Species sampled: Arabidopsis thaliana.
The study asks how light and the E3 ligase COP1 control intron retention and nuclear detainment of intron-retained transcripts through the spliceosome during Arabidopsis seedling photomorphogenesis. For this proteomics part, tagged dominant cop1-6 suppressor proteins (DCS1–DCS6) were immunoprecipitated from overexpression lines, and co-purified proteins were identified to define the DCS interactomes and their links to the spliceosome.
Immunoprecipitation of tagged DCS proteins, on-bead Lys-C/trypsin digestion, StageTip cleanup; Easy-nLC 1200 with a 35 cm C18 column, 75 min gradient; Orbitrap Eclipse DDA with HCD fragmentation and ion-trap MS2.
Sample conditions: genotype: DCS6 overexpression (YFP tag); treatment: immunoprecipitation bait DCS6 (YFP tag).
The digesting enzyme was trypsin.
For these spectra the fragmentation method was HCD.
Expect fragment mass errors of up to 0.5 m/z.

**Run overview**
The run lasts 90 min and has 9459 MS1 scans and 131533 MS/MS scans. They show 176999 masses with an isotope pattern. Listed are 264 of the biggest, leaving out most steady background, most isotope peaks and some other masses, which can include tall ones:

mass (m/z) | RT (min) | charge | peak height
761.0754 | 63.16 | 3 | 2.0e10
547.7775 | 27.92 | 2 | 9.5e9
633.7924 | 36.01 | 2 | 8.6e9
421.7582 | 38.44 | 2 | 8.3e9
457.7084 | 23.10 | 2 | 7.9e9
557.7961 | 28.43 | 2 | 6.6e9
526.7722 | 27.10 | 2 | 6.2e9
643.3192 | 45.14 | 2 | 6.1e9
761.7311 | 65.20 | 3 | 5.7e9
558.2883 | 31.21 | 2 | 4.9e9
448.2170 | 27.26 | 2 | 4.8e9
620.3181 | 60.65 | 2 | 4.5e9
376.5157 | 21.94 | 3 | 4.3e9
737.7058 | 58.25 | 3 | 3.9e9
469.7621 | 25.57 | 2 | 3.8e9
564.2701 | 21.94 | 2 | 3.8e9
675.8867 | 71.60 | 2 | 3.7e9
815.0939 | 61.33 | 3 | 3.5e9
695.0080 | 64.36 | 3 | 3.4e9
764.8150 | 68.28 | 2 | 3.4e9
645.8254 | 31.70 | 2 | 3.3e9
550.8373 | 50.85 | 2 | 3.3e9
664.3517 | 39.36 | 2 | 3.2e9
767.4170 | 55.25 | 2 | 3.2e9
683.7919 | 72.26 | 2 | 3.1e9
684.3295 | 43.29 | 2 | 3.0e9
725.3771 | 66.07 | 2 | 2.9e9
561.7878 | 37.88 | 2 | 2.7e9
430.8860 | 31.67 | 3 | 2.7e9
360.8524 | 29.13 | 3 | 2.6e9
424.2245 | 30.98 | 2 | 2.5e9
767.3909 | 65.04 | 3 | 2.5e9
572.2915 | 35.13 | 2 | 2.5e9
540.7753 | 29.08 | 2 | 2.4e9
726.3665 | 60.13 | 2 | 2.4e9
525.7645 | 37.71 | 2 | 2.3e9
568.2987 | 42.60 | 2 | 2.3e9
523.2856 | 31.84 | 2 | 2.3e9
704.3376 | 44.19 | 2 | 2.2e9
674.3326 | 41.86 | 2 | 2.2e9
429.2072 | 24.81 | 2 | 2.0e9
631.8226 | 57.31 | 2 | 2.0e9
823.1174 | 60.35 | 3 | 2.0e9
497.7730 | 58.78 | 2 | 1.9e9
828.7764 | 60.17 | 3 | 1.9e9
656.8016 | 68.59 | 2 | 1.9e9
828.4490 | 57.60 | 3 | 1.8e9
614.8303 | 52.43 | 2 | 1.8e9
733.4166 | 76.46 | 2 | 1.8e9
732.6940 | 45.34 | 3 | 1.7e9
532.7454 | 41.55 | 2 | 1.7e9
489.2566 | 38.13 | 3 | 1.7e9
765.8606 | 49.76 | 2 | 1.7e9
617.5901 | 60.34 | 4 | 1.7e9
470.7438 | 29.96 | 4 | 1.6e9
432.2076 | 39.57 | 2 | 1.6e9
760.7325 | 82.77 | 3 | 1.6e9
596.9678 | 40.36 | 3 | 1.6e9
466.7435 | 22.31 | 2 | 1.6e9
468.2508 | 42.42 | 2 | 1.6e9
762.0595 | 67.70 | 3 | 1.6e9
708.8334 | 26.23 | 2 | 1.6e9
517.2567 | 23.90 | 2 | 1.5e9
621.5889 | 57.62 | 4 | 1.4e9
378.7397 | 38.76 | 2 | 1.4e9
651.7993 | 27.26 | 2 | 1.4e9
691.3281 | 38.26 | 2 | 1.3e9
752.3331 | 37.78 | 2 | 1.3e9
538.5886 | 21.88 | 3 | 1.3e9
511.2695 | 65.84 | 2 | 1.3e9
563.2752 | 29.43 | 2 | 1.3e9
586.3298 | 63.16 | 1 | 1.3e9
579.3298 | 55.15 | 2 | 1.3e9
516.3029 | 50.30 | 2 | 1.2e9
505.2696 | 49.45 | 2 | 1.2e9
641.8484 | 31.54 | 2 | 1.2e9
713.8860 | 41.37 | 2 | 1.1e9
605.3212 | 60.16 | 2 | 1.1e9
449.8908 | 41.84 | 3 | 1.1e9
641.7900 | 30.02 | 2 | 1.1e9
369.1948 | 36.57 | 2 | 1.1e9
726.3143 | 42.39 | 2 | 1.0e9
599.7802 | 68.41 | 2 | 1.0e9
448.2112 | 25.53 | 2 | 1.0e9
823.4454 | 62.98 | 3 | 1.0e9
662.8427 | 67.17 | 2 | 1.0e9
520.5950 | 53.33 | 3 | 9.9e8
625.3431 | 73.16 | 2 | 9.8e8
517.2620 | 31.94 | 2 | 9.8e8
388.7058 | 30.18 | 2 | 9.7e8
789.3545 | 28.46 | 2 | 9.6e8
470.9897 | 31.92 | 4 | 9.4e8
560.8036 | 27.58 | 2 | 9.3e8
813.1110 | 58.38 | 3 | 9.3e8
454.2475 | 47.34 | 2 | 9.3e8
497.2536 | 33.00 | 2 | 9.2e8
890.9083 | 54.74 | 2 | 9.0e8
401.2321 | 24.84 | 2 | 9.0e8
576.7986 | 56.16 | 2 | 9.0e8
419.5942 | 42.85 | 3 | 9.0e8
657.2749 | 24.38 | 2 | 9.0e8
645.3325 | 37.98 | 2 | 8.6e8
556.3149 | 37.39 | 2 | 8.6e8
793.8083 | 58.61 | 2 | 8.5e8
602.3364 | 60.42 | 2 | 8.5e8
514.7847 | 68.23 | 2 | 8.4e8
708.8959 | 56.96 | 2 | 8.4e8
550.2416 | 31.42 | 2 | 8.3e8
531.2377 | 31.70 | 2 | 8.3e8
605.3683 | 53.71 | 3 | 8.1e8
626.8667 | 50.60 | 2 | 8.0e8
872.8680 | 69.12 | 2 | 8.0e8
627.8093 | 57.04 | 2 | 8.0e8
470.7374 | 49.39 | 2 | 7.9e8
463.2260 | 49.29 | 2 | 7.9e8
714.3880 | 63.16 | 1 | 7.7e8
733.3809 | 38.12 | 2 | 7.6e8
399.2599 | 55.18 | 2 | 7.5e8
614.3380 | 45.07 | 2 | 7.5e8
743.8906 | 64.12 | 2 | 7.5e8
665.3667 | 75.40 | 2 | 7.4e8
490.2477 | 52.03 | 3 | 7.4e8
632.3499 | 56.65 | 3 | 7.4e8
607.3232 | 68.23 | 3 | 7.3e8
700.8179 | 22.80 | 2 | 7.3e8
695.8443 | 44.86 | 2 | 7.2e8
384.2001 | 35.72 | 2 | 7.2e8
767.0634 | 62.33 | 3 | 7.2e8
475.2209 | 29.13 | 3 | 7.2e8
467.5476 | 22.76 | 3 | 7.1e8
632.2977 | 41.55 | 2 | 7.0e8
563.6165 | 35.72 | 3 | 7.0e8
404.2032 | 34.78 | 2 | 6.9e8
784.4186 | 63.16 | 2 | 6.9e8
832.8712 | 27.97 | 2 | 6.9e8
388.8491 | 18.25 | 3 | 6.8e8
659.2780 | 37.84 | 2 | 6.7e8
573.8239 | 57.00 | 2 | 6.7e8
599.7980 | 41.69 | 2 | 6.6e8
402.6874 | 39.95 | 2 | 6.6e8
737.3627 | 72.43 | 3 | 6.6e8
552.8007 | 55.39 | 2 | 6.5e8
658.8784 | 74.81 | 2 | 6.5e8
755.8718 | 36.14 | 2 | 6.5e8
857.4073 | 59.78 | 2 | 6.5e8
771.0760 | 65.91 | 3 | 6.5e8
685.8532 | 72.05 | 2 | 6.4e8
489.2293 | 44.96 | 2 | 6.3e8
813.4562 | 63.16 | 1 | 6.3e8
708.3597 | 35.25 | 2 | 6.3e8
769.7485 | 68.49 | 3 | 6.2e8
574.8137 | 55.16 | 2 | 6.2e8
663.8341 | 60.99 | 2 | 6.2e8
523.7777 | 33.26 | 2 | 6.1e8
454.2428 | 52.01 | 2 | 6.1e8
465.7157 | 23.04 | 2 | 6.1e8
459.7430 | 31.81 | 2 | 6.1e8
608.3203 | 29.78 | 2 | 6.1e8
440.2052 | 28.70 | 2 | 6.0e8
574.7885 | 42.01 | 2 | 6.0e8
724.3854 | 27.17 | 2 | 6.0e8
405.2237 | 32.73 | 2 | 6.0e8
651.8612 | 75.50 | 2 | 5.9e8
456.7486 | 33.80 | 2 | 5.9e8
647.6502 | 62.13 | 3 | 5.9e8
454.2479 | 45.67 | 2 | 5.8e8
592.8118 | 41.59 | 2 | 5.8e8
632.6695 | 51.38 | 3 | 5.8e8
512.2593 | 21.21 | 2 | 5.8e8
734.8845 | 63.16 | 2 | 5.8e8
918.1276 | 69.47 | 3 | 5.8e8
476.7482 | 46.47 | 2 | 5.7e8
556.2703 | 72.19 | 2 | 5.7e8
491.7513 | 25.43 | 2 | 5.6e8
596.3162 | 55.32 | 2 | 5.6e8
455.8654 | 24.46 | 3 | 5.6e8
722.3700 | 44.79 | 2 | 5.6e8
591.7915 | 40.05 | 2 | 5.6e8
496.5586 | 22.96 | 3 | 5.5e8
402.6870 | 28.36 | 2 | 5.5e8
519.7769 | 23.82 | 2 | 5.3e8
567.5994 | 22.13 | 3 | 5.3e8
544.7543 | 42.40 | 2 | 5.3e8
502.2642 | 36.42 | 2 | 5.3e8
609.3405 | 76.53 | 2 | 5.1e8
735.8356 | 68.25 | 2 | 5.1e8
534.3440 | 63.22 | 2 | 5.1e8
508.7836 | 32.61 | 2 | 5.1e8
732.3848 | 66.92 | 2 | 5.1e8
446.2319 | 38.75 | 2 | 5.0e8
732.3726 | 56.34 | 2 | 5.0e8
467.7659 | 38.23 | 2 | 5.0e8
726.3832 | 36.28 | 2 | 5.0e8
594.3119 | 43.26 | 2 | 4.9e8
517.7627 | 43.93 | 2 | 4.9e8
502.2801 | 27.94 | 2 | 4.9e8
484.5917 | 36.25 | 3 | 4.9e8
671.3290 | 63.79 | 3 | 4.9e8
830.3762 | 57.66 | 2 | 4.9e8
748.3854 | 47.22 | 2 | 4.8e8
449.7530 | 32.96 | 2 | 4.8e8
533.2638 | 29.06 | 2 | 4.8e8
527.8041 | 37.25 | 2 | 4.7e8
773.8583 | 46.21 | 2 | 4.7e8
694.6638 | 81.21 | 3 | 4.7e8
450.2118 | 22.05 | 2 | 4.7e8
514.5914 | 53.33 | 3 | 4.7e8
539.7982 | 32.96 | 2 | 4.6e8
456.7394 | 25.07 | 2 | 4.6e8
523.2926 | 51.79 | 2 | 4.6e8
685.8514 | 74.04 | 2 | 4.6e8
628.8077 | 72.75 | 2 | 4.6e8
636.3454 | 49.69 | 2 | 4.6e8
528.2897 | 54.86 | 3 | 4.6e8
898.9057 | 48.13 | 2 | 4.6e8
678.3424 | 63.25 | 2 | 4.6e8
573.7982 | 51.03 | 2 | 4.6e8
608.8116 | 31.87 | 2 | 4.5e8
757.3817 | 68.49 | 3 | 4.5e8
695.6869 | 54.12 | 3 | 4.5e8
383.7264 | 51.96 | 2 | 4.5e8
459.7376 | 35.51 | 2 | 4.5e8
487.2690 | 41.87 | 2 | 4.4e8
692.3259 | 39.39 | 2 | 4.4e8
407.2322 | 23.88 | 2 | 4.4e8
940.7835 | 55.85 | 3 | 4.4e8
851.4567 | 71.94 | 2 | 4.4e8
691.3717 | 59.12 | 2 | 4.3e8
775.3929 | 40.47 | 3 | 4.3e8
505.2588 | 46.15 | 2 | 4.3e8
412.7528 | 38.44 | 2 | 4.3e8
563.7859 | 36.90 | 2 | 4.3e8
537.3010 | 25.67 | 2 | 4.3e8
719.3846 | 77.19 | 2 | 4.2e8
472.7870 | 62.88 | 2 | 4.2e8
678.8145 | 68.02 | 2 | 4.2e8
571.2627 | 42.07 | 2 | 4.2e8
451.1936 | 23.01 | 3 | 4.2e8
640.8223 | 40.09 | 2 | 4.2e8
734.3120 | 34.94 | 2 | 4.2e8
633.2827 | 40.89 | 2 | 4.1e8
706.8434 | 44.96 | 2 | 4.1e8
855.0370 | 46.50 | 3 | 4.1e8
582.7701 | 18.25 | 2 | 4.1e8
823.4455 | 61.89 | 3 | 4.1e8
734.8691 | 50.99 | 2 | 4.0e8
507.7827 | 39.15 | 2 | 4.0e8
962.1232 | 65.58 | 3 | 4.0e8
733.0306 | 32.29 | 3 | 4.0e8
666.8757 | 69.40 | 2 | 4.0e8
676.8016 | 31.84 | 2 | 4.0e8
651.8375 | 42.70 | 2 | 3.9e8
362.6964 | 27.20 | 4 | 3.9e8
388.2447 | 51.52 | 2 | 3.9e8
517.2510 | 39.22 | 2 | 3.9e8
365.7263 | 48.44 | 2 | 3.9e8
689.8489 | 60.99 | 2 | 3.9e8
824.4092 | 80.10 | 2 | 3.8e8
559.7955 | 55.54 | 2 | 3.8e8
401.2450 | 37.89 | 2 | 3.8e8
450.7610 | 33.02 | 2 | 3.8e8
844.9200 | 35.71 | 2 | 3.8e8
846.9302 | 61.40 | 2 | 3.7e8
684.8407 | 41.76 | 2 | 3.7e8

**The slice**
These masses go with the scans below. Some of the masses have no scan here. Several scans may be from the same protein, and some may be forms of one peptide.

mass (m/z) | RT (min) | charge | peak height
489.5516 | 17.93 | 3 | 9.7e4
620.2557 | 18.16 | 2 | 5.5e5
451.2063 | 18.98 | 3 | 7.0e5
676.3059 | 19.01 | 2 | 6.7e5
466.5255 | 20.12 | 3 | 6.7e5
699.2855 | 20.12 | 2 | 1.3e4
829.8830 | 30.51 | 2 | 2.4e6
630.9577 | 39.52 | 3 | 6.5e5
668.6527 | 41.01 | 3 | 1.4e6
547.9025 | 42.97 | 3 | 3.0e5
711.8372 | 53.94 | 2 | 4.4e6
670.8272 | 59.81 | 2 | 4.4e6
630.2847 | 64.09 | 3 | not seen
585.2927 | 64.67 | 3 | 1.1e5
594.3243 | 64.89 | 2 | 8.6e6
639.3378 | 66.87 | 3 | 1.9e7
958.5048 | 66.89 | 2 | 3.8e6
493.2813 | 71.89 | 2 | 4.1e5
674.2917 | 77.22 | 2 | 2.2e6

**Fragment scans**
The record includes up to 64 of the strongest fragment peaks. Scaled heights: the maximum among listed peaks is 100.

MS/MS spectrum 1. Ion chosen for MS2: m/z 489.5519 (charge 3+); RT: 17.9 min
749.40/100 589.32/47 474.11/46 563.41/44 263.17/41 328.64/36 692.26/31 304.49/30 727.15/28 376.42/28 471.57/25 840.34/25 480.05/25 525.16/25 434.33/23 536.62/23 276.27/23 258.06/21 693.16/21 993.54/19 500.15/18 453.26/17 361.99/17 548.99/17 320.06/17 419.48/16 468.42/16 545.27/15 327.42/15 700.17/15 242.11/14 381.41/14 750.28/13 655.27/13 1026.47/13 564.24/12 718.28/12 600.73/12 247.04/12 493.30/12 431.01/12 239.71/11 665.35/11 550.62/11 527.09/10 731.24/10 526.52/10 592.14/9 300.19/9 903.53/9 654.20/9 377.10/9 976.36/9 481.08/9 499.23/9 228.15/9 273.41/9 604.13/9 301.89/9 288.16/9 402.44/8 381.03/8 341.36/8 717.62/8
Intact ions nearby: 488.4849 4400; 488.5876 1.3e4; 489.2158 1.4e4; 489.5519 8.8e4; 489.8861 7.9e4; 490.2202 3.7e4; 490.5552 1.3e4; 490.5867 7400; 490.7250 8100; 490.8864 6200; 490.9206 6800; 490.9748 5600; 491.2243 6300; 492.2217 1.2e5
Interpreted peaks:
m/z 276.27: y2 +EK
m/z 377.10: y3 +T
m/z 434.33: y4 +G
m/z 563.41: y5 +E
m/z 692.26: y6 +E
m/z 749.40: y7 +G
m/z 993.54: y9 +DE
m/z 228.15: b2 +AR
m/z 327.42: b3 +V
m/z 474.11: b4 +M(+15.99)
m/z 589.32: b5 +D
m/z 718.28: b6 +E
m/z 564.24: y5 iso1
m/z 750.28: y7 iso1
Putative IDs:
- ARVM(+15.99)DEGEEGTEK (99%)

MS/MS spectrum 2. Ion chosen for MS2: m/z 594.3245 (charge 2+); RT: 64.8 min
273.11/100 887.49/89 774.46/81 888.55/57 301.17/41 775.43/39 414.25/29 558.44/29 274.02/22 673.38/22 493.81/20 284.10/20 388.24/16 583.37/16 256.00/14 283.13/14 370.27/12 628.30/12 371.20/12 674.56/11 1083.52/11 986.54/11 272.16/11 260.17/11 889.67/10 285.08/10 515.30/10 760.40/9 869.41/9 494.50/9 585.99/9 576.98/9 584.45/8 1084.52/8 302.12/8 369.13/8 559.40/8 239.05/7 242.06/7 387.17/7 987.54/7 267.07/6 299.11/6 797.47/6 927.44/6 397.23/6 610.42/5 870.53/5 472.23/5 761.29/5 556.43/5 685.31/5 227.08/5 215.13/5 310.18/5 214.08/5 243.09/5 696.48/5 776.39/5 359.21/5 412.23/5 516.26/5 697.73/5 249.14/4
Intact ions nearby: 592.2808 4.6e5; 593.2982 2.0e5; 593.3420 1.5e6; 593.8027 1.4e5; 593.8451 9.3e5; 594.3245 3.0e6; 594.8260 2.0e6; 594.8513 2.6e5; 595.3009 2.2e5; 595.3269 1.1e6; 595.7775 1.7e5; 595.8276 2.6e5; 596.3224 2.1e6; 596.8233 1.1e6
Interpreted peaks:
m/z 260.17: y2 +IK
m/z 388.24: y3 +Q
m/z 558.44: y5 +GI
m/z 673.38: y6 +D
m/z 774.46: y7 +T
m/z 887.49: y8 +L
m/z 301.17: b2 +NW
m/z 414.25: b3 +L
m/z 515.30: b4 +T
m/z 370.27: y3-H2O
m/z 283.13: b2-H2O
m/z 284.10: b2-NH3
m/z 397.23: b3-NH3
m/z 273.11: a2
m/z 559.40: y5 iso1
m/z 674.56: y6 iso1
m/z 775.43: y7 iso1
m/z 888.55: y8 iso1
Putative IDs:
- NWLTDGIQIK (99%)

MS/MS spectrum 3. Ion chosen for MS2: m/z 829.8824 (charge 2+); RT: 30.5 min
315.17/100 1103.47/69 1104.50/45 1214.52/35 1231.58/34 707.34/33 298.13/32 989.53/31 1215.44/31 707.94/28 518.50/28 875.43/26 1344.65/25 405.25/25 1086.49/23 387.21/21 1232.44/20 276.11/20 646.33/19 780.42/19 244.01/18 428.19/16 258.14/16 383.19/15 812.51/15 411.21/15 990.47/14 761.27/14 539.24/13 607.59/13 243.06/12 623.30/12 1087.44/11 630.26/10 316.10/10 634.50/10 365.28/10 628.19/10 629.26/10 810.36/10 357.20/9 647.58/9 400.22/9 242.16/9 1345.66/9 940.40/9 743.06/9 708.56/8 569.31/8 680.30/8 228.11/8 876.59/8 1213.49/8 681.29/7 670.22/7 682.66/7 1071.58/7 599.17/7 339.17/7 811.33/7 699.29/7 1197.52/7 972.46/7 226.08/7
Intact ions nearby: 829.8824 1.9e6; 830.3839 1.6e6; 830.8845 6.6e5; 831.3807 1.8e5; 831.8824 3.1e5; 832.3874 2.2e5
Interpreted peaks:
m/z 276.11: y2 +EK
m/z 405.25: y3 +E
m/z 646.33: y5 +QL
m/z 761.27: y6 +D
m/z 875.43: y7 +N
m/z 989.53: y8 +N
m/z 1103.47: y9 +N
m/z 1231.58: y10 +Q
m/z 1344.65: y11 +L
m/z 315.17: b3 +ANE
m/z 428.19: b4 +L
m/z 670.22: b6 +QN
m/z 258.14: y2-H2O
m/z 387.21: y3-H2O
m/z 972.46: y8-NH3
m/z 1086.49: y9-NH3
m/z 1213.49: y10-H2O
m/z 1214.52: y10-NH3
m/z 298.13: b3-NH3
m/z 411.21: b4-NH3
m/z 539.24: b5-NH3
m/z 400.22: a4
m/z 876.59: y7 iso1
m/z 990.47: y8 iso1
m/z 1087.44: y9-NH3 iso1
m/z 1104.50: y9 iso1
m/z 1215.44: y10-NH3 iso1
m/z 1232.44: y10 iso1
m/z 1345.66: y11 iso1
Putative IDs:
- ANELQNNNDQLEEK (99%)

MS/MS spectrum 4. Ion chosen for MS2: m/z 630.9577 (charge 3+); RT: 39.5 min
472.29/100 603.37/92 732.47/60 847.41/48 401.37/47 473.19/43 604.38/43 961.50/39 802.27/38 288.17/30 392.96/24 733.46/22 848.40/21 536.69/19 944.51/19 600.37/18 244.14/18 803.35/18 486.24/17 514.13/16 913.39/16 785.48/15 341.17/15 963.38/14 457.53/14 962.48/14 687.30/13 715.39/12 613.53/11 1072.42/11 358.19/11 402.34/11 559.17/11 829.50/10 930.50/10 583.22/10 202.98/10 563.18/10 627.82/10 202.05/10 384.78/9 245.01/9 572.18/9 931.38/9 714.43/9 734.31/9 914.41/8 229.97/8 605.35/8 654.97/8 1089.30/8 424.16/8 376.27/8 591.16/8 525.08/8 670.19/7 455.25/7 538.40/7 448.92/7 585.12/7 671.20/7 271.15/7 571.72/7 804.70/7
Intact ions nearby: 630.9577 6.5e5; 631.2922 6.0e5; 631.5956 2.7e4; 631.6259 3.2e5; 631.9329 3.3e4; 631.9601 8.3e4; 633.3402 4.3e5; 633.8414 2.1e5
Interpreted peaks:
m/z 288.17: y2 +IR
m/z 401.37: y3 +L
m/z 472.29: y4 +A
m/z 603.37: y5 +M
m/z 732.47: y6 +E
m/z 847.41: y7 +D
m/z 424.16: y7++
m/z 961.50: y8 +N
m/z 244.14: b2 +KD
m/z 358.19: b3 +N
m/z 486.24: b4 +Q
m/z 600.37: b5 +N
m/z 687.30: b6 +S
m/z 930.50: b8 +DQ
m/z 271.15: y2-NH3
m/z 455.25: y4-NH3
m/z 714.43: y6-H2O
m/z 715.39: y6-NH3
m/z 829.50: y7-H2O
m/z 341.17: b3-NH3
m/z 583.22: b5-NH3
m/z 670.19: b6-NH3
m/z 913.39: b8-NH3
m/z 802.27: b7 or b14++
m/z 402.34: y3 iso1
m/z 473.19: y4 iso1
m/z 604.38: y5 iso1
m/z 733.46: y6 iso1
m/z 848.40: y7 iso1
m/z 914.41: b8-NH3 iso1
m/z 962.48: y8 iso1
Putative IDs:
- KDNQNSDQNDEMALIR (99%)

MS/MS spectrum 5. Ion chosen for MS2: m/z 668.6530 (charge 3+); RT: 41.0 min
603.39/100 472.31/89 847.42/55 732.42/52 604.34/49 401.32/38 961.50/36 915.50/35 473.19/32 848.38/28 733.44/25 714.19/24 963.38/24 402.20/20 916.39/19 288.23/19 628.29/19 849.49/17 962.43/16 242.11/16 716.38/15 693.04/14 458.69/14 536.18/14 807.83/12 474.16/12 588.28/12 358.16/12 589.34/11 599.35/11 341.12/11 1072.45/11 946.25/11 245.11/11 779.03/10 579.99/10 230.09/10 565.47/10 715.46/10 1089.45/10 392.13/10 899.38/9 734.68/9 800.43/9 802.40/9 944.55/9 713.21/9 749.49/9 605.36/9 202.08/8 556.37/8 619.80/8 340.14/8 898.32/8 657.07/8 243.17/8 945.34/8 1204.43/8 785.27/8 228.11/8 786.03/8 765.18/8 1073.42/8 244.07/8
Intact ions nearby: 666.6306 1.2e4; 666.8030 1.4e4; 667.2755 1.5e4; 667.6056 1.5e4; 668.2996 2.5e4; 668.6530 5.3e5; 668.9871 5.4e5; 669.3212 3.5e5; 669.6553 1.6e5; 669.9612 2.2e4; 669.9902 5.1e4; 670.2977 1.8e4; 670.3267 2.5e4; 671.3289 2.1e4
Compared with scan 4, this peptide measures about 113.09 Da heavier. Recurring here: scan 4's y2, y3, y4, y5, y6, y7 and y8. Shifted by that mass: that scan's b4 to 599.35 (b5 here), b6 to 800.43 (b7 here).
Interpreted peaks:
m/z 288.23: y2 +IR
m/z 401.32: y3 +L
m/z 472.31: y4 +A
m/z 603.39: y5 +M
m/z 732.42: y6 +E
m/z 847.42: y7 +D
m/z 961.50: y8 +N
m/z 1089.45: y9 +Q
m/z 1204.43: y10 +D
m/z 946.25: y16++
m/z 242.11: b2 +LK
m/z 599.35: b5 +DNQ
m/z 800.43: b7 +NS
m/z 458.69: b8++ +D
m/z 802.40: b14++
m/z 915.50: b16++ or b8
m/z 473.19: y4 iso1
m/z 604.34: y5 iso1
m/z 733.44: y6 iso1
m/z 848.38: y7 iso1
m/z 962.43: y8 iso1
Putative IDs:
- LKDNQNSDQNDEMALIR (99%)

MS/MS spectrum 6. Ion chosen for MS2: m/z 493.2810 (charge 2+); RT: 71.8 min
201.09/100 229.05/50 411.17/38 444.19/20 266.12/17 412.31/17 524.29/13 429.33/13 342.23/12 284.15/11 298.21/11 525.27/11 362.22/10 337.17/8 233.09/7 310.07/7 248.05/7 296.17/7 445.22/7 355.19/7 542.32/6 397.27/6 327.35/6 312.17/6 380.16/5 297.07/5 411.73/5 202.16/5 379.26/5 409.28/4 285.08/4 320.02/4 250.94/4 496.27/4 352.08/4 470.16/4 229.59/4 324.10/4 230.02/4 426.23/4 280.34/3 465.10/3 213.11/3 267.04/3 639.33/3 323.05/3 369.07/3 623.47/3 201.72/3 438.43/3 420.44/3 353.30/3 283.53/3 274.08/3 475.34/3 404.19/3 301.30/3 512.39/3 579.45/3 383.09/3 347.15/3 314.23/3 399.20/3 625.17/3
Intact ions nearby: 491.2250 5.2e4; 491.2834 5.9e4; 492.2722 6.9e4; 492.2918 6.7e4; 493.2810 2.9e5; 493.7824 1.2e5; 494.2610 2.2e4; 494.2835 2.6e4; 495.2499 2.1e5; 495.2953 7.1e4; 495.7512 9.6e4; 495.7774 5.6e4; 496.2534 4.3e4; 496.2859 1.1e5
Interpreted peaks:
m/z 248.05: y3 +SAA
m/z 347.15: y4 +V
m/z 444.19: y5 +P
m/z 229.05: b2 +DI
m/z 342.23: b3 +L
m/z 429.33: b4 +S
m/z 542.32: b5 +I
m/z 639.33: b6 +P
m/z 426.23: y5-H2O
m/z 411.17: b4-H2O
m/z 524.29: b5-H2O
m/z 201.09: a2
m/z 314.23: a3
m/z 445.22: y5 iso1
Putative IDs:
- DILSIPVSAA (99%)

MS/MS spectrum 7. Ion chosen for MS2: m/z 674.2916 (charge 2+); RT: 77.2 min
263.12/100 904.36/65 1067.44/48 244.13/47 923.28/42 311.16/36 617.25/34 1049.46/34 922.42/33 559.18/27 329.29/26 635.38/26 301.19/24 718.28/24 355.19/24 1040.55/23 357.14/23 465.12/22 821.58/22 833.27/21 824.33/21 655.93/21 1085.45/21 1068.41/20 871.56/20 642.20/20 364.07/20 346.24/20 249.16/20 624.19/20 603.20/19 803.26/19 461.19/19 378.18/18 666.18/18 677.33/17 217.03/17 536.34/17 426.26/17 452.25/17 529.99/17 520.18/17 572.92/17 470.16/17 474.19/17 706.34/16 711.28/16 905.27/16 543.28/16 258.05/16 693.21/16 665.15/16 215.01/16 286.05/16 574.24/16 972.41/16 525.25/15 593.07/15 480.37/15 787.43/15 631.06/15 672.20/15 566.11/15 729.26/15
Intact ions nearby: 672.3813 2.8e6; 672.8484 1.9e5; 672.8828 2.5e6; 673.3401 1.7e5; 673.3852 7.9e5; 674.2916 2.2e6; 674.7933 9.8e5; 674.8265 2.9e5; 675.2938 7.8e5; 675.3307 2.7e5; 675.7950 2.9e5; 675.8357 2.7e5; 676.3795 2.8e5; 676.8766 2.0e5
Interpreted peaks:
m/z 263.12: y2 +IM
m/z 642.20: y5 +DTY
m/z 904.36: y7 +DF
m/z 244.13: b3 +ADG
m/z 357.14: b4 +L
m/z 559.18: b6 +SD
m/z 706.34: b7 +F
m/z 922.42: b9 +DT
m/z 1085.45: b10 +Y
m/z 803.26: b8-H2O
m/z 1067.44: b10-H2O
m/z 426.26: y3 or b5-H2O
m/z 665.15: p-H2O++
m/z 905.27: y7 iso1
m/z 1068.41: b10-H2O iso1
Putative IDs:
- ADGLSDFDTYIM (99%)

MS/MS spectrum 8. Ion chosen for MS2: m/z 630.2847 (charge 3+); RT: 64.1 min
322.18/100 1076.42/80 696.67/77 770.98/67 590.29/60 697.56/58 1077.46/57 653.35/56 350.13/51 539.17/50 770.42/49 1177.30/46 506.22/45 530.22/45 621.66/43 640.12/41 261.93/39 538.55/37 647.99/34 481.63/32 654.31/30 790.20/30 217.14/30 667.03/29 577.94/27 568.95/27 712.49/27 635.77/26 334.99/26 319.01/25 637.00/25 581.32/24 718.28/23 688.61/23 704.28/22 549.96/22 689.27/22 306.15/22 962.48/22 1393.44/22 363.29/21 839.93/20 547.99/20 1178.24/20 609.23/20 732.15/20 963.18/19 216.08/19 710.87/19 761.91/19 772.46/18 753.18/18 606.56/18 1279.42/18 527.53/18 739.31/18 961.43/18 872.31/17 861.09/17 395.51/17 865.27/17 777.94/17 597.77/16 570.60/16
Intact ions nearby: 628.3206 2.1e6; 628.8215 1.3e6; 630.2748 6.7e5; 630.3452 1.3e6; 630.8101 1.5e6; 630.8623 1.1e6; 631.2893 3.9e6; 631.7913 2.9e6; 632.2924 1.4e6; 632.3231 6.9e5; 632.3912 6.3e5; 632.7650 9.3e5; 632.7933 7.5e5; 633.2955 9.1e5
Interpreted peaks:
m/z 506.22: y4
m/z 653.35: y5 +F
m/z 790.20: y6 +H
m/z 961.43: y8 +GN
m/z 481.63: y8++
m/z 1076.42: y9 +N(+0.98)
m/z 539.17: y9++
m/z 1177.30: y10 +T
m/z 640.12: y11++ +T
m/z 696.67: y12++ +N
m/z 770.42: y13++ +F
m/z 350.13: b2 +YW
m/z 322.18: a2
m/z 654.31: y5 iso1
m/z 1077.46: y9 iso1
m/z 1178.24: y10 iso1
Putative IDs:
- YWFNTTN(+0.98)GNHFSMIR (70%)
- YWFNTTNGN(+0.98)HFSMIR (25%)
These differ only in where the modification sits.

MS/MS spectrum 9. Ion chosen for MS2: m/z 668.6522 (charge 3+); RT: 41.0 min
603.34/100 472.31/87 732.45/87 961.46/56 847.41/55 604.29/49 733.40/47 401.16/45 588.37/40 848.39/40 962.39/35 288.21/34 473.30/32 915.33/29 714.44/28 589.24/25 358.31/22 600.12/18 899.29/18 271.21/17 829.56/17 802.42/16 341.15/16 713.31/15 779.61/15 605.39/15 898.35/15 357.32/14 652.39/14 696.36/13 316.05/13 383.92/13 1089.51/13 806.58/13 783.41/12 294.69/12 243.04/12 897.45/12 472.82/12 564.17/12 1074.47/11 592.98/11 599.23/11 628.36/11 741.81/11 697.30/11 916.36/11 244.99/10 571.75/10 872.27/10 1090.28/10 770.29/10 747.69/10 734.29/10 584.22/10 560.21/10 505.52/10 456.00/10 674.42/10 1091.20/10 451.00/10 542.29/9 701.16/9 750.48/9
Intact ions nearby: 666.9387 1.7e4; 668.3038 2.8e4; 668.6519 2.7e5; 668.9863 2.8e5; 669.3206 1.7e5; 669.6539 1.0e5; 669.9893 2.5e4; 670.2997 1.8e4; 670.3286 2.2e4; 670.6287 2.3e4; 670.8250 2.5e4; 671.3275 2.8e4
The same precursor as scan 5 and at about the same time. Shared peaks include scan 5's b14++, y2, y4, y5, y6, y7, y8 and y9.
Interpreted peaks:
m/z 288.21: y2 +IR
m/z 472.31: y4 +AL
m/z 603.34: y5 +M
m/z 732.45: y6 +E
m/z 847.41: y7 +D
m/z 961.46: y8 +N
m/z 1089.51: y9 +Q
m/z 599.23: b5
m/z 713.31: b6 +N
m/z 802.42: b14++
m/z 357.32: b6++ or b3
m/z 401.16: y3 or b7++
m/z 915.33: b8 or b16++
m/z 604.29: y5 iso1
m/z 733.40: y6 iso1
m/z 962.39: y8 iso1
Putative IDs:
- LKDNQNSDQNDEMALIR (99%)

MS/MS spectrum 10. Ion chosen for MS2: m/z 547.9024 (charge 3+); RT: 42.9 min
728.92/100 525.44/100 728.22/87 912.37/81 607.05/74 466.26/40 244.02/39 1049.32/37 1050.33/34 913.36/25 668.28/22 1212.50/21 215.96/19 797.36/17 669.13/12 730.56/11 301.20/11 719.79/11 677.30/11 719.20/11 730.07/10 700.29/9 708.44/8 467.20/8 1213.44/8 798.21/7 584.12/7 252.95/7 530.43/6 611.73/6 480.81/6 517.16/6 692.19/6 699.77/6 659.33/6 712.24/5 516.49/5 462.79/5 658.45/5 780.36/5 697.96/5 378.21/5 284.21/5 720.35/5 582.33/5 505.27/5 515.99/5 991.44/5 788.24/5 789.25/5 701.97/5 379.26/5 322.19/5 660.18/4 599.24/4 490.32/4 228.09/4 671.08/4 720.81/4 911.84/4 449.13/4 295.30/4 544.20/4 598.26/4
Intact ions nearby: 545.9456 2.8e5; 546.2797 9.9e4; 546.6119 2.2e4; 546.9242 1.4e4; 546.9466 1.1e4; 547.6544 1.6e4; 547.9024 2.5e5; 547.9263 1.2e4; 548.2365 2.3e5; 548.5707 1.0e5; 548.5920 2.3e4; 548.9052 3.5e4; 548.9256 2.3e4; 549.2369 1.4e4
Interpreted peaks:
m/z 322.19: y2 +FR
m/z 466.26: y4 +SG
m/z 668.28: y6 +SD
m/z 797.36: y7 +E
m/z 912.37: y8 +D
m/z 1049.32: y9 +H
m/z 525.44: y9++
m/z 1212.50: y10 +Y
m/z 607.05: y10++
m/z 700.29: y11++ +W
m/z 728.22: y12++ +G
m/z 244.02: b3 +SVG
m/z 780.36: y7-NH3
m/z 712.24: b6-H2O
m/z 719.79: y12-NH3++ or y12-H2O++
m/z 467.20: y4 iso1
m/z 669.13: y6 iso1
m/z 798.21: y7 iso1
m/z 913.36: y8 iso1
m/z 1213.44: y10 iso1
Putative IDs:
- SVGWYHDESDSGFR (99%)

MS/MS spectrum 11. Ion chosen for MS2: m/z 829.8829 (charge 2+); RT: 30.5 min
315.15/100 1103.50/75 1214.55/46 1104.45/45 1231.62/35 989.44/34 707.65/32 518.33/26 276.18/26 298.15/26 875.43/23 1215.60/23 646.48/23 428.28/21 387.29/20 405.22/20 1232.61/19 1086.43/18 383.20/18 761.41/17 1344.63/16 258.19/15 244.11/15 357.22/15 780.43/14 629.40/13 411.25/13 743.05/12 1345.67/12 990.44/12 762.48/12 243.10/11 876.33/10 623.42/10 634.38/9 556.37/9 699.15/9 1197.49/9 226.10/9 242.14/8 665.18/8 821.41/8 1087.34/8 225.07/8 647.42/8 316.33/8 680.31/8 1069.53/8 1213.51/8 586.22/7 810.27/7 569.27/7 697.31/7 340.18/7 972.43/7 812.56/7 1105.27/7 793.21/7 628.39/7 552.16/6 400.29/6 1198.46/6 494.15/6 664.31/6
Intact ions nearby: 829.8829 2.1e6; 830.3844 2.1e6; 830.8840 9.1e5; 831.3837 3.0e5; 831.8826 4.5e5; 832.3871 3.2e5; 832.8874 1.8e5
The same precursor as scan 3 and at about the same time. Shared peaks include scan 3's y3, y5, y6, y7, y8, y9, y10 and y11.
Interpreted peaks:
m/z 276.18: y2 +EK
m/z 405.22: y3 +E
m/z 518.33: y4 +L
m/z 646.48: y5 +Q
m/z 761.41: y6 +D
m/z 875.43: y7 +N
m/z 989.44: y8 +N
m/z 1103.50: y9 +N
m/z 552.16: y9++
m/z 1231.62: y10 +Q
m/z 1344.63: y11 +L
m/z 315.15: b3 +ANE
m/z 428.28: b4 +L
m/z 556.37: b5 +Q
m/z 258.19: y2-H2O
m/z 387.29: y3-H2O
m/z 628.39: y5-H2O
m/z 629.40: y5-NH3
m/z 972.43: y8-NH3
m/z 1086.43: y9-NH3
m/z 1213.51: y10-H2O
m/z 1214.55: y10-NH3
m/z 298.15: b3-NH3
m/z 411.25: b4-NH3
m/z 400.29: a4
m/z 647.42: y5 iso1
m/z 876.33: y7 iso1
m/z 990.44: y8 iso1
m/z 1087.34: y9-NH3 iso1
m/z 1104.45: y9 iso1
m/z 1215.60: y10-NH3 iso1
m/z 1232.61: y10 iso1
m/z 1345.67: y11 iso1
Putative IDs:
- ANELQNNNDQLEEK (99%)

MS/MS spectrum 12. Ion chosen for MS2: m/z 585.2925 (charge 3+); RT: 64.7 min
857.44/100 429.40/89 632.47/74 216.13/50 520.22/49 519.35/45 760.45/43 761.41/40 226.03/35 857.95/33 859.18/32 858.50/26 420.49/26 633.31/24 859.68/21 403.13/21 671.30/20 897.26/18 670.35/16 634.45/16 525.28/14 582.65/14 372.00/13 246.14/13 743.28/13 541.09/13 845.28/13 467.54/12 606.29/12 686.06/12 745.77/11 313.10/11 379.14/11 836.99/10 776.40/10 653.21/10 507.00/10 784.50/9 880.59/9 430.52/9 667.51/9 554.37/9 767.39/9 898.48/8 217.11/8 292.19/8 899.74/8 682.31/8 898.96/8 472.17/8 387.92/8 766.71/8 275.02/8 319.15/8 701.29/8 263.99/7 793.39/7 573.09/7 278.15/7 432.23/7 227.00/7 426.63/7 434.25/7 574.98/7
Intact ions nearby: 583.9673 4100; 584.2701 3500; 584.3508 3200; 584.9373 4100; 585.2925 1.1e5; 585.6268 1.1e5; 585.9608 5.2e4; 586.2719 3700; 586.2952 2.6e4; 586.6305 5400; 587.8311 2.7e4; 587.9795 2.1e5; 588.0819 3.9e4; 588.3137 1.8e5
Interpreted peaks:
m/z 246.14: y2 +AR
m/z 432.23: y3 +W
m/z 519.35: y4 +S
m/z 632.47: y5 +I
m/z 760.45: y6 +Q
m/z 857.44: y7 +P
m/z 429.40: y7++
m/z 216.13: b2 +SQ
m/z 379.14: b3 +Y
m/z 670.35: b5 +QY
m/z 784.50: b6 +N
m/z 897.26: b7 +L
m/z 767.39: b6-NH3
m/z 633.31: y5 iso1
Putative IDs:
- SQYQYNLPQISWAR (99%)

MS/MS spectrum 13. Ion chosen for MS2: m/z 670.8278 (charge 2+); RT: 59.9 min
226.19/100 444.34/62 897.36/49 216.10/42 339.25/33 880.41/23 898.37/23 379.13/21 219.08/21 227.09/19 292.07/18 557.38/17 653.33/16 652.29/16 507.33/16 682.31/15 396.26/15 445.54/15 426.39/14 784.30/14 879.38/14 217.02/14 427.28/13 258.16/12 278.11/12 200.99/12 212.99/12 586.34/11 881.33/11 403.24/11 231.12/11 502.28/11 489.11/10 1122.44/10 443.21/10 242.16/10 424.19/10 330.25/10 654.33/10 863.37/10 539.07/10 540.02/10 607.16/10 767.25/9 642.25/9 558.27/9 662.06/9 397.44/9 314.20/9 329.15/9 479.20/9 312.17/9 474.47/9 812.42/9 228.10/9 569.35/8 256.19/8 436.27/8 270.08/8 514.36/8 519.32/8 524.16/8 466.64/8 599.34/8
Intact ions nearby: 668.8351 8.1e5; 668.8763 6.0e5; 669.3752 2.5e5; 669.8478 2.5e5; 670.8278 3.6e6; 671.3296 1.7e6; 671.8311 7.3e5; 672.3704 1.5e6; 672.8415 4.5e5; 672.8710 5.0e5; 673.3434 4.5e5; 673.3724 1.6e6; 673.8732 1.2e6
Relative to scan 12, the neutral mass is about 413.21 Da lighter. Recurring here: scan 12's b2, b3, b6 and b7. Moved by the same mass: scan 12's y5 to 219.08 (y2 here), y7 to 444.34 (y4 here).
Interpreted peaks:
m/z 219.08: y2 +IS
m/z 444.34: y4 +PQ
m/z 557.38: y5 +L
m/z 216.10: b2 +SQ
m/z 379.13: b3 +Y
m/z 507.33: b4 +Q
m/z 784.30: b6 +YN
m/z 897.36: b7 +L
m/z 1122.44: b9 +PQ
m/z 329.15: y3-H2O
m/z 489.11: b4-H2O
m/z 652.29: b5-H2O
m/z 767.25: b6-NH3
m/z 879.38: b7-H2O
m/z 880.41: b7-NH3
m/z 479.20: a4
m/z 653.33: y6-H2O or b5-NH3
m/z 662.06: p-H2O++
m/z 445.54: y4 iso1
m/z 881.33: b7-NH3 iso1
m/z 898.37: b7 iso1
Putative IDs:
- SQYQYNLPQIS (99%)

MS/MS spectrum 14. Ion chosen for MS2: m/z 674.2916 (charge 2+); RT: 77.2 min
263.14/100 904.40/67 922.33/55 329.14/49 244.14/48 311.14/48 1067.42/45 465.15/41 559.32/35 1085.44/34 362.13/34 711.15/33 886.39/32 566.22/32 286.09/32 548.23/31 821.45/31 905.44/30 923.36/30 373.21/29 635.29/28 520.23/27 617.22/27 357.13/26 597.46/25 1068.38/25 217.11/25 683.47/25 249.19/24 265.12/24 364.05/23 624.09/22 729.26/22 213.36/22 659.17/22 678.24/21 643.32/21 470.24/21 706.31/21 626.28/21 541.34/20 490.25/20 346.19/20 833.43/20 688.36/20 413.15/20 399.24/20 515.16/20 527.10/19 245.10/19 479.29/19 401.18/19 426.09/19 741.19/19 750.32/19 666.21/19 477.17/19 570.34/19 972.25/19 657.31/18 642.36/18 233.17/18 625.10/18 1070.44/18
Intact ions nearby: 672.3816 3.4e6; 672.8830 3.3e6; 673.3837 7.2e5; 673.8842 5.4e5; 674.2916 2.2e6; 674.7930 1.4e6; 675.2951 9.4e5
The same precursor as scan 7 and at about the same time. Shared peaks include that scan's b4, b6, b7, b9, b10, y2, y5 and y7.
Interpreted peaks:
m/z 263.14: y2 +IM
m/z 642.36: y5 +DTY
m/z 904.40: y7 +DF
m/z 244.14: b3 +ADG
m/z 357.13: b4 +L
m/z 559.32: b6 +SD
m/z 706.31: b7 +F
m/z 821.45: b8 +D
m/z 922.33: b9 +T
m/z 1085.44: b10 +Y
m/z 688.36: b7-H2O
m/z 1067.42: b10-H2O
m/z 329.14: a4
m/z 426.09: y3 or b5-H2O
m/z 905.44: y7 iso1
m/z 923.36: b9 iso1
m/z 1068.38: b10-H2O iso1
Putative IDs:
- ADGLSDFDTYIM (99%)

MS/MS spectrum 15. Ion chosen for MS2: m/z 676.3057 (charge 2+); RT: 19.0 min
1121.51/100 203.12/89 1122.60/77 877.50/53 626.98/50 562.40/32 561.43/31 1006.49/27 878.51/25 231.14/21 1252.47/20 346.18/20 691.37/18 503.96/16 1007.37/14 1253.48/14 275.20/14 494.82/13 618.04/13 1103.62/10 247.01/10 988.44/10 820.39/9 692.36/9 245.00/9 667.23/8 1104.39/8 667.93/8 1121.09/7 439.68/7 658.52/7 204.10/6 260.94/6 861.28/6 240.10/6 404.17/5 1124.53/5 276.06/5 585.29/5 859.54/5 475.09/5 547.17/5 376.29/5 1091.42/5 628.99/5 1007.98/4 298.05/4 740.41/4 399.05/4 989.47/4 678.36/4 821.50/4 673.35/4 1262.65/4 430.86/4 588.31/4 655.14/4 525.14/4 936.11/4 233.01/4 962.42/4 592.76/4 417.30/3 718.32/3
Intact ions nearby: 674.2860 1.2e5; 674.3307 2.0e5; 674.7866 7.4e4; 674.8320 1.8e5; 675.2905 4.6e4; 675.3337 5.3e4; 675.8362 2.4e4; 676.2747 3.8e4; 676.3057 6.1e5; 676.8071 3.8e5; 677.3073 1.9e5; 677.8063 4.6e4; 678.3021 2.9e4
Interpreted peaks:
m/z 275.20: y2 +KK
m/z 404.17: y3 +E
m/z 562.40: y5 +GT
m/z 691.37: y6 +E
m/z 820.39: y7 +E
m/z 877.50: y8 +G
m/z 1006.49: y9 +E
m/z 503.96: y9++
m/z 1121.51: y10 +D
m/z 561.43: y10++
m/z 1252.47: y11 +M
m/z 626.98: y11++
m/z 231.14: b2 +VM
m/z 346.18: b3 +D
m/z 475.09: b4 +E
m/z 673.35: y6-H2O
m/z 859.54: y8-H2O
m/z 988.44: y9-H2O
m/z 494.82: y9-H2O++
m/z 203.12: a2
m/z 667.23: p-H2O++
m/z 692.36: y6 iso1
m/z 821.50: y7 iso1
m/z 878.51: y8 iso1
m/z 1007.37: y9 iso1
m/z 1122.60: y10 iso1
m/z 1253.48: y11 iso1
Putative IDs:
- VMDEGEEGTEKK (99%)

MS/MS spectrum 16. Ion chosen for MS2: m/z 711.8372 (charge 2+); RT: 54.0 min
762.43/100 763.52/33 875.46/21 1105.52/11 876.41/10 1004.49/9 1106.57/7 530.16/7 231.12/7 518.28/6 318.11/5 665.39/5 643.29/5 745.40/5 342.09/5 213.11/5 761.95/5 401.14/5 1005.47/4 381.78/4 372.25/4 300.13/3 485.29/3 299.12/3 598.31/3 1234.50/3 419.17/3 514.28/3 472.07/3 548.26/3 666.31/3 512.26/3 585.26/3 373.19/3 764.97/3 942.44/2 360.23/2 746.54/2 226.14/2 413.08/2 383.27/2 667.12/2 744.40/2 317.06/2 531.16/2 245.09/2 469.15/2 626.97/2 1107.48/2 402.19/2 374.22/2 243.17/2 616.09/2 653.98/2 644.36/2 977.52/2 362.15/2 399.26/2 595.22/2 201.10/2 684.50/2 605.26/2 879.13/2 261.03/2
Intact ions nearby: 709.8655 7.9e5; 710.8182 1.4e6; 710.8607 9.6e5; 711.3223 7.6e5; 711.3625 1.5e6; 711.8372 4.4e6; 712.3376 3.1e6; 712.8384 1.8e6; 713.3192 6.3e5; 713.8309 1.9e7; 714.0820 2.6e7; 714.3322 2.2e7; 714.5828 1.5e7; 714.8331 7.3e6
Interpreted peaks:
m/z 374.22: y3 +AQR
m/z 518.28: y5 +GS
m/z 665.39: y6 +F
m/z 762.43: y7 +P
m/z 381.78: y7++
m/z 875.46: y8 +L
m/z 1004.49: y9 +E
m/z 1105.52: y10 +T
m/z 318.11: b3 +GME
m/z 419.17: b4 +T
m/z 548.26: b5 +E
m/z 744.40: y7-H2O
m/z 745.40: y7-NH3
m/z 300.13: b3-H2O
m/z 401.14: b4-H2O
m/z 530.16: b5-H2O
m/z 643.29: b6-H2O
m/z 644.36: b6-H2O iso1
m/z 666.31: y6 iso1
m/z 746.54: y7-NH3 iso1
m/z 763.52: y7 iso1
m/z 876.41: y8 iso1
m/z 1005.47: y9 iso1
m/z 1106.57: y10 iso1
Putative IDs:
- GMETELPFGSAQR (99%)

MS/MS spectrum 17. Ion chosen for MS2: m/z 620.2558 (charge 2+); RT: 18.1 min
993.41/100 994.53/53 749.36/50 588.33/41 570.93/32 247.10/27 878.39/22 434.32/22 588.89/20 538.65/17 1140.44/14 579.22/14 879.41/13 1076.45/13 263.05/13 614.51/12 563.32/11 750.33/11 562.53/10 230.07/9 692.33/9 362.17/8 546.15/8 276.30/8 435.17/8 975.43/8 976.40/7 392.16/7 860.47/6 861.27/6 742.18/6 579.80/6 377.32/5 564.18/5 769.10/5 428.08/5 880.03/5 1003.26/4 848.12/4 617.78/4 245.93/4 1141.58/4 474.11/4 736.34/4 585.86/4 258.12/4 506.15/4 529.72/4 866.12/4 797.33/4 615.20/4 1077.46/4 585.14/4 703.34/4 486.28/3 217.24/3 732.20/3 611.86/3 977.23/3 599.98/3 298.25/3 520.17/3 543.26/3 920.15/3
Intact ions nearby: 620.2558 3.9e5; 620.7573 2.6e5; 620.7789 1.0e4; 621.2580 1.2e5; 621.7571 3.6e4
Relative to scan 1, the neutral mass is about 227.14 Da lighter. Shared peaks include that scan's y2, y3, y4, y5, y6, y7 and y9. Moved by the same mass: that scan's b4 to 247.10 (b2 here), b5 to 362.17 (b3 here).
Interpreted peaks:
m/z 276.30: y2 +EK
m/z 377.32: y3 +T
m/z 434.32: y4 +G
m/z 563.32: y5 +E
m/z 692.33: y6 +E
m/z 749.36: y7 +G
m/z 878.39: y8 +E
m/z 993.41: y9 +D
m/z 1140.44: y10 +M(+15.99)
m/z 570.93: y10++
m/z 247.10: b2 +VM(+15.99)
m/z 362.17: b3 +D
m/z 258.12: y2-H2O
m/z 860.47: y8-H2O
m/z 975.43: y9-H2O
m/z 230.07: b2-NH3
m/z 435.17: y4 iso1
m/z 564.18: y5 iso1
m/z 750.33: y7 iso1
m/z 879.41: y8 iso1
m/z 994.53: y9 iso1
m/z 1141.58: y10 iso1
Putative IDs:
- VM(+15.99)DEGEEGTEK (99%)

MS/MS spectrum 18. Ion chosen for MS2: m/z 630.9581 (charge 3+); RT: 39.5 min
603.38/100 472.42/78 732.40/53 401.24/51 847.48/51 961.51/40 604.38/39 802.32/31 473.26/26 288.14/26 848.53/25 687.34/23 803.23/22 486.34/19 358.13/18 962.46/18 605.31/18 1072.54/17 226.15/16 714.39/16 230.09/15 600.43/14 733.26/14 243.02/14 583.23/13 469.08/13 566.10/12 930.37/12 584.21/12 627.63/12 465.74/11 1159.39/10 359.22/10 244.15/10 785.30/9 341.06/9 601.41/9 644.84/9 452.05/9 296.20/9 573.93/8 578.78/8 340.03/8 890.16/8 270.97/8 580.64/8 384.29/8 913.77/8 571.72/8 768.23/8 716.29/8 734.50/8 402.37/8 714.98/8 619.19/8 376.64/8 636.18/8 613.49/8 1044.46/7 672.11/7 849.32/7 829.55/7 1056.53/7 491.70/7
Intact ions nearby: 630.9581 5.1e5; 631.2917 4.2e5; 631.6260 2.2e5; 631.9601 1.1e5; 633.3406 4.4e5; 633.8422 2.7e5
Same precursor as scan 4 and at about the same time. Recurring here: that scan's b8, y2, y3, y4, y5, y6, y7 and y8.
Interpreted peaks:
m/z 288.14: y2 +IR
m/z 401.24: y3 +L
m/z 472.42: y4 +A
m/z 603.38: y5 +M
m/z 732.40: y6 +E
m/z 847.48: y7 +D
m/z 961.51: y8 +N
m/z 358.13: b3 +KDN
m/z 486.34: b4 +Q
m/z 600.43: b5 +N
m/z 687.34: b6 +S
m/z 930.37: b8 +DQ
m/z 465.74: b8++
m/z 1044.46: b9 +N
m/z 1159.39: b10 +D
m/z 580.64: b10++
m/z 644.84: b11++ +E
m/z 384.29: y3-NH3
m/z 714.39: y6-H2O
m/z 829.55: y7-H2O
m/z 1072.54: y9-NH3
m/z 226.15: b2-H2O
m/z 583.23: b5-NH3
m/z 785.30: b7-NH3
m/z 802.32: b7 or b14++
m/z 402.37: y3 iso1
m/z 473.26: y4 iso1
m/z 604.38: y5 iso1
m/z 733.26: y6 iso1
m/z 848.53: y7 iso1
m/z 962.46: y8 iso1
Putative IDs:
- KDNQNSDQNDEMALIR (99%)

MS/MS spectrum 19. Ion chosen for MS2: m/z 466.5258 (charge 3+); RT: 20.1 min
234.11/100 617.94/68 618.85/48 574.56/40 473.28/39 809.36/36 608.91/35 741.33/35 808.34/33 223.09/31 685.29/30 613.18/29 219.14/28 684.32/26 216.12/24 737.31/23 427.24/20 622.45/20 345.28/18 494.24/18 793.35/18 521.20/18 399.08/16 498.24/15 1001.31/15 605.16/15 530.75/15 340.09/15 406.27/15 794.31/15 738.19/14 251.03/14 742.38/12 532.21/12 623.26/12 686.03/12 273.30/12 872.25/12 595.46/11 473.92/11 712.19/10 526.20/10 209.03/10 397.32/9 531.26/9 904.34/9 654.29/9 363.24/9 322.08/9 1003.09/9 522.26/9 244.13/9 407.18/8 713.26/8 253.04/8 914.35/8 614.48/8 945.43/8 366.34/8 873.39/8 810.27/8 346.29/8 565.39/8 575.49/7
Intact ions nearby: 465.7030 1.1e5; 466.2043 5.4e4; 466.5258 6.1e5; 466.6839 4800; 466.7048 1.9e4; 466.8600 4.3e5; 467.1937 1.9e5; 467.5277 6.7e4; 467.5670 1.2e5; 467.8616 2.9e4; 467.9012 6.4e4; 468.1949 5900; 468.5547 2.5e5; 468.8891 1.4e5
Interpreted peaks:
m/z 234.11: y2 +SK
m/z 363.24: y3 +E
m/z 494.24: y4 +M
m/z 737.31: y6 +DQ
m/z 808.34: y7 +A
m/z 945.43: y8 +H
m/z 473.28: y8++
m/z 530.75: y9++ +D
m/z 574.56: y10++ +S
m/z 617.94: y11++ +S
m/z 251.03: b2 +YS
m/z 904.34: b8
m/z 216.12: y2-H2O
m/z 565.39: y10-H2O++
m/z 608.91: y11-H2O++
m/z 322.08: b6-H2O++
m/z 223.09: a2
m/z 738.19: y6 iso1
Putative IDs:
- YSSDHADQMESK (99%)

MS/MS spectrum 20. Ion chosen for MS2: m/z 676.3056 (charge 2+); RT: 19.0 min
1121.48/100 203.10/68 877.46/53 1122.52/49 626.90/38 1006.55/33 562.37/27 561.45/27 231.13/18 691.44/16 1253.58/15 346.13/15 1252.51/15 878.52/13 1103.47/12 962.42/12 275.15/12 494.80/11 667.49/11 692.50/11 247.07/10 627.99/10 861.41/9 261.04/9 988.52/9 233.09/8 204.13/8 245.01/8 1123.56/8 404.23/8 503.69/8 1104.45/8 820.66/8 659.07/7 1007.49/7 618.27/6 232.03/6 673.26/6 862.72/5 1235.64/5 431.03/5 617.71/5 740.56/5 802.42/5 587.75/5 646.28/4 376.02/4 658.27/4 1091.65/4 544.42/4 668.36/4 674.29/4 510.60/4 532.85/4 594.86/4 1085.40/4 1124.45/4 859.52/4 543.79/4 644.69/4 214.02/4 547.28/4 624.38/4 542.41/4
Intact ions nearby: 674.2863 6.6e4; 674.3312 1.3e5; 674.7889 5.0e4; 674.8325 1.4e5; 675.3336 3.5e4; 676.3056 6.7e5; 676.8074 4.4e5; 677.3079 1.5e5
The same precursor as scan 15 and at about the same time. Shared peaks include scan 15's y6, y8, y9, y9++, y10, y10++, y11 and y11++.
Interpreted peaks:
m/z 275.15: y2 +KK
m/z 404.23: y3 +E
m/z 562.37: y5 +GT
m/z 691.44: y6 +E
m/z 877.46: y8 +GE
m/z 1006.55: y9 +E
m/z 503.69: y9++
m/z 1121.48: y10 +D
m/z 561.45: y10++
m/z 1252.51: y11 +M
m/z 626.90: y11++
m/z 231.13: b2 +VM
m/z 346.13: b3 +D
m/z 544.42: y5-H2O
m/z 802.42: y7-H2O
m/z 859.52: y8-H2O
m/z 988.52: y9-H2O
m/z 494.80: y9-H2O++
m/z 1103.47: y10-H2O
m/z 203.10: a2
m/z 667.49: p-H2O++
m/z 878.52: y8 iso1
m/z 1007.49: y9 iso1
m/z 1122.52: y10 iso1
Putative IDs:
- VMDEGEEGTEKK (99%)

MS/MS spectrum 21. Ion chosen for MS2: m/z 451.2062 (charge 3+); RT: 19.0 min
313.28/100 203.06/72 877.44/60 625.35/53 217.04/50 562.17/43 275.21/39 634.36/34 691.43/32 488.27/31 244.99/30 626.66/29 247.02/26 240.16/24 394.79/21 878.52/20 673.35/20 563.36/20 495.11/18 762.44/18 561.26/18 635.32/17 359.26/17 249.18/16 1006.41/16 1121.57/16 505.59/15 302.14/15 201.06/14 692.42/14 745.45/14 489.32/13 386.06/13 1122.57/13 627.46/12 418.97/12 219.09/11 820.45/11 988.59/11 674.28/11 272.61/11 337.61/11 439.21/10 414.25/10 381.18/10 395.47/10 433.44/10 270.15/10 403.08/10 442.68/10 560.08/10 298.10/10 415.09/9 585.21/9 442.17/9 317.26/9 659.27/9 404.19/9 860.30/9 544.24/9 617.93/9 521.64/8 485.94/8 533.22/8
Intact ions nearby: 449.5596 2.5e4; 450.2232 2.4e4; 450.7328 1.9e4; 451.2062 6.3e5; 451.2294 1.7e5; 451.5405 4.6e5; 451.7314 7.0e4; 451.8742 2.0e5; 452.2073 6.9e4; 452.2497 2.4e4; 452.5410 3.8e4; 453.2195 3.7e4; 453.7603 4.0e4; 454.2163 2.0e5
The same neutral mass as scan 15, at another charge and at about the same time. Shared peaks include scan 15's y5, y6, y7, y8, y9, y10, y10++ and y11++.
Interpreted peaks:
m/z 275.21: y2 +KK
m/z 562.17: y5 +GTE
m/z 691.43: y6 +E
m/z 820.45: y7 +E
m/z 877.44: y8 +G
m/z 439.21: y8++
m/z 1006.41: y9 +E
m/z 1121.57: y10 +D
m/z 561.26: y10++
m/z 626.66: y11++ +M
m/z 488.27: y4-NH3
m/z 544.24: y5-H2O
m/z 203.06: a2
m/z 489.32: y4-NH3 iso1
m/z 563.36: y5 iso1
m/z 692.42: y6 iso1
m/z 878.52: y8 iso1
m/z 1122.57: y10 iso1
Putative IDs:
- VMDEGEEGTEKK (99%)

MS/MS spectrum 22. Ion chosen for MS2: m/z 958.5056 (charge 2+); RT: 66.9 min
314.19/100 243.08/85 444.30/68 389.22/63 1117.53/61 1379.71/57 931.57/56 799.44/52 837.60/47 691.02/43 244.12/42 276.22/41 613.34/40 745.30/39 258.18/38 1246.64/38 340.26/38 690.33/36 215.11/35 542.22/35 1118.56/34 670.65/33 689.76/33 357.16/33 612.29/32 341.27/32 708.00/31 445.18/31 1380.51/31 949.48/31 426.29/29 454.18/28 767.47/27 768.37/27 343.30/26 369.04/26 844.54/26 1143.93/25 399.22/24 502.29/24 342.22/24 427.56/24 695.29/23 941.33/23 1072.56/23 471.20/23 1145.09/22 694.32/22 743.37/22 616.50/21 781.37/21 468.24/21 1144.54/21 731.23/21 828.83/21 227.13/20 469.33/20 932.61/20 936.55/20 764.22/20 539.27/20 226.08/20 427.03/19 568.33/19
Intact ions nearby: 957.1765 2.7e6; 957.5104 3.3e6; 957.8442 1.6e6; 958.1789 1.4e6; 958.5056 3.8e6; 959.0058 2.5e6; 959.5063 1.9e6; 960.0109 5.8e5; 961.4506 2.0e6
Interpreted peaks:
m/z 276.22: y2 +EK
m/z 389.22: y3 +L
m/z 502.29: y4 +I
m/z 616.50: y5 +N
m/z 745.30: y6 +E
m/z 844.54: y7 +V
m/z 931.57: y8 +S
m/z 1117.53: y9 +W
m/z 1246.64: y10 +E
m/z 837.60: y14++
m/z 243.08: b2 +IE
m/z 314.19: b3 +A
m/z 427.03: b4 +L
m/z 542.22: b5 +D
m/z 799.44: b7 +KE
m/z 1072.56: b9 +WS
m/z 708.00: b12++ +VEN
m/z 781.37: b7-H2O
m/z 215.11: a2
m/z 399.22: a4
m/z 949.48: p-H2O++
m/z 932.61: y8 iso1
m/z 1118.56: y9 iso1
Putative IDs:
- IEALDKEWSVENILEK (99%)

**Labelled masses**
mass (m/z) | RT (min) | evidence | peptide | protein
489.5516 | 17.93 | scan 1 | ARVM(+15.99)DEGEEGTEK | TIC214 (or a close relative)
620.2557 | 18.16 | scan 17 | VM(+15.99)DEGEEGTEK | TIC214 (or a close relative)
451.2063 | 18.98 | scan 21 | VMDEGEEGTEKK | TIC214 (or a close relative)
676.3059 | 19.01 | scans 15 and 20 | VMDEGEEGTEKK | TIC214 (or a close relative)
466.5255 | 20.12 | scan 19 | YSSDHADQMESK | hypothetical protein (A0A7G2EV87)
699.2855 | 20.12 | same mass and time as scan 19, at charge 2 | YSSDHADQMESK | hypothetical protein (A0A7G2EV87)
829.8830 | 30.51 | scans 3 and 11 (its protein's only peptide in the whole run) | ANELQNNNDQLEEK | HYH (rests on one peptide)
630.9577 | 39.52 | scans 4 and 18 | KDNQNSDQNDEMALIR | TIC214
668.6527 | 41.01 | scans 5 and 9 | LKDNQNSDQNDEMALIR | TIC214
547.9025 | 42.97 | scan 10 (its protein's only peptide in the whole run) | SVGWYHDESDSGFR | Uncharacterized protein At5g18850 (Q0WRT5) (rests on one peptide)
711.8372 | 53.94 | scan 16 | GMETELPFGSAQR | TIC214
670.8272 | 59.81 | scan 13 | SQYQYNLPQIS | TIC214
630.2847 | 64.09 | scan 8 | YWFNTTN(+0.98)GNHFSMIR (site uncertain) | TIC214
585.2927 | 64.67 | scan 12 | SQYQYNLPQISWAR | TIC214
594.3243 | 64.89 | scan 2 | NWLTDGIQIK | TIC214
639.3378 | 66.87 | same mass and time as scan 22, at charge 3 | IEALDKEWSVENILEK | TIC214
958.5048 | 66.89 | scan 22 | IEALDKEWSVENILEK | TIC214
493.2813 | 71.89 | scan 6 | DILSIPVSAA | HAT
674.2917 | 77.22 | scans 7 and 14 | ADGLSDFDTYIM | HAT

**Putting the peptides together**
- Scans 1, 2, 4, 5, 8, 9, 12, 13, 15, 16, 17, 18, 20, 21 and 22: 11 peptides of Protein TIC 214 (TIC214, P56785). These scans cover residues 48-61, 452-467, 656-672, 839-848, 890-902, 1223-1236 and 1762-1776 of its 1786 residues. 3 of the peptides could also come from a close relative.
- Scans 6, 7 and 14: 2 peptides of Zinc finger BED domain-containing protein DAYSLEEPER (HAT, Q9M2N5). These scans cover residues 571-582 and 630-639 of its 696 residues.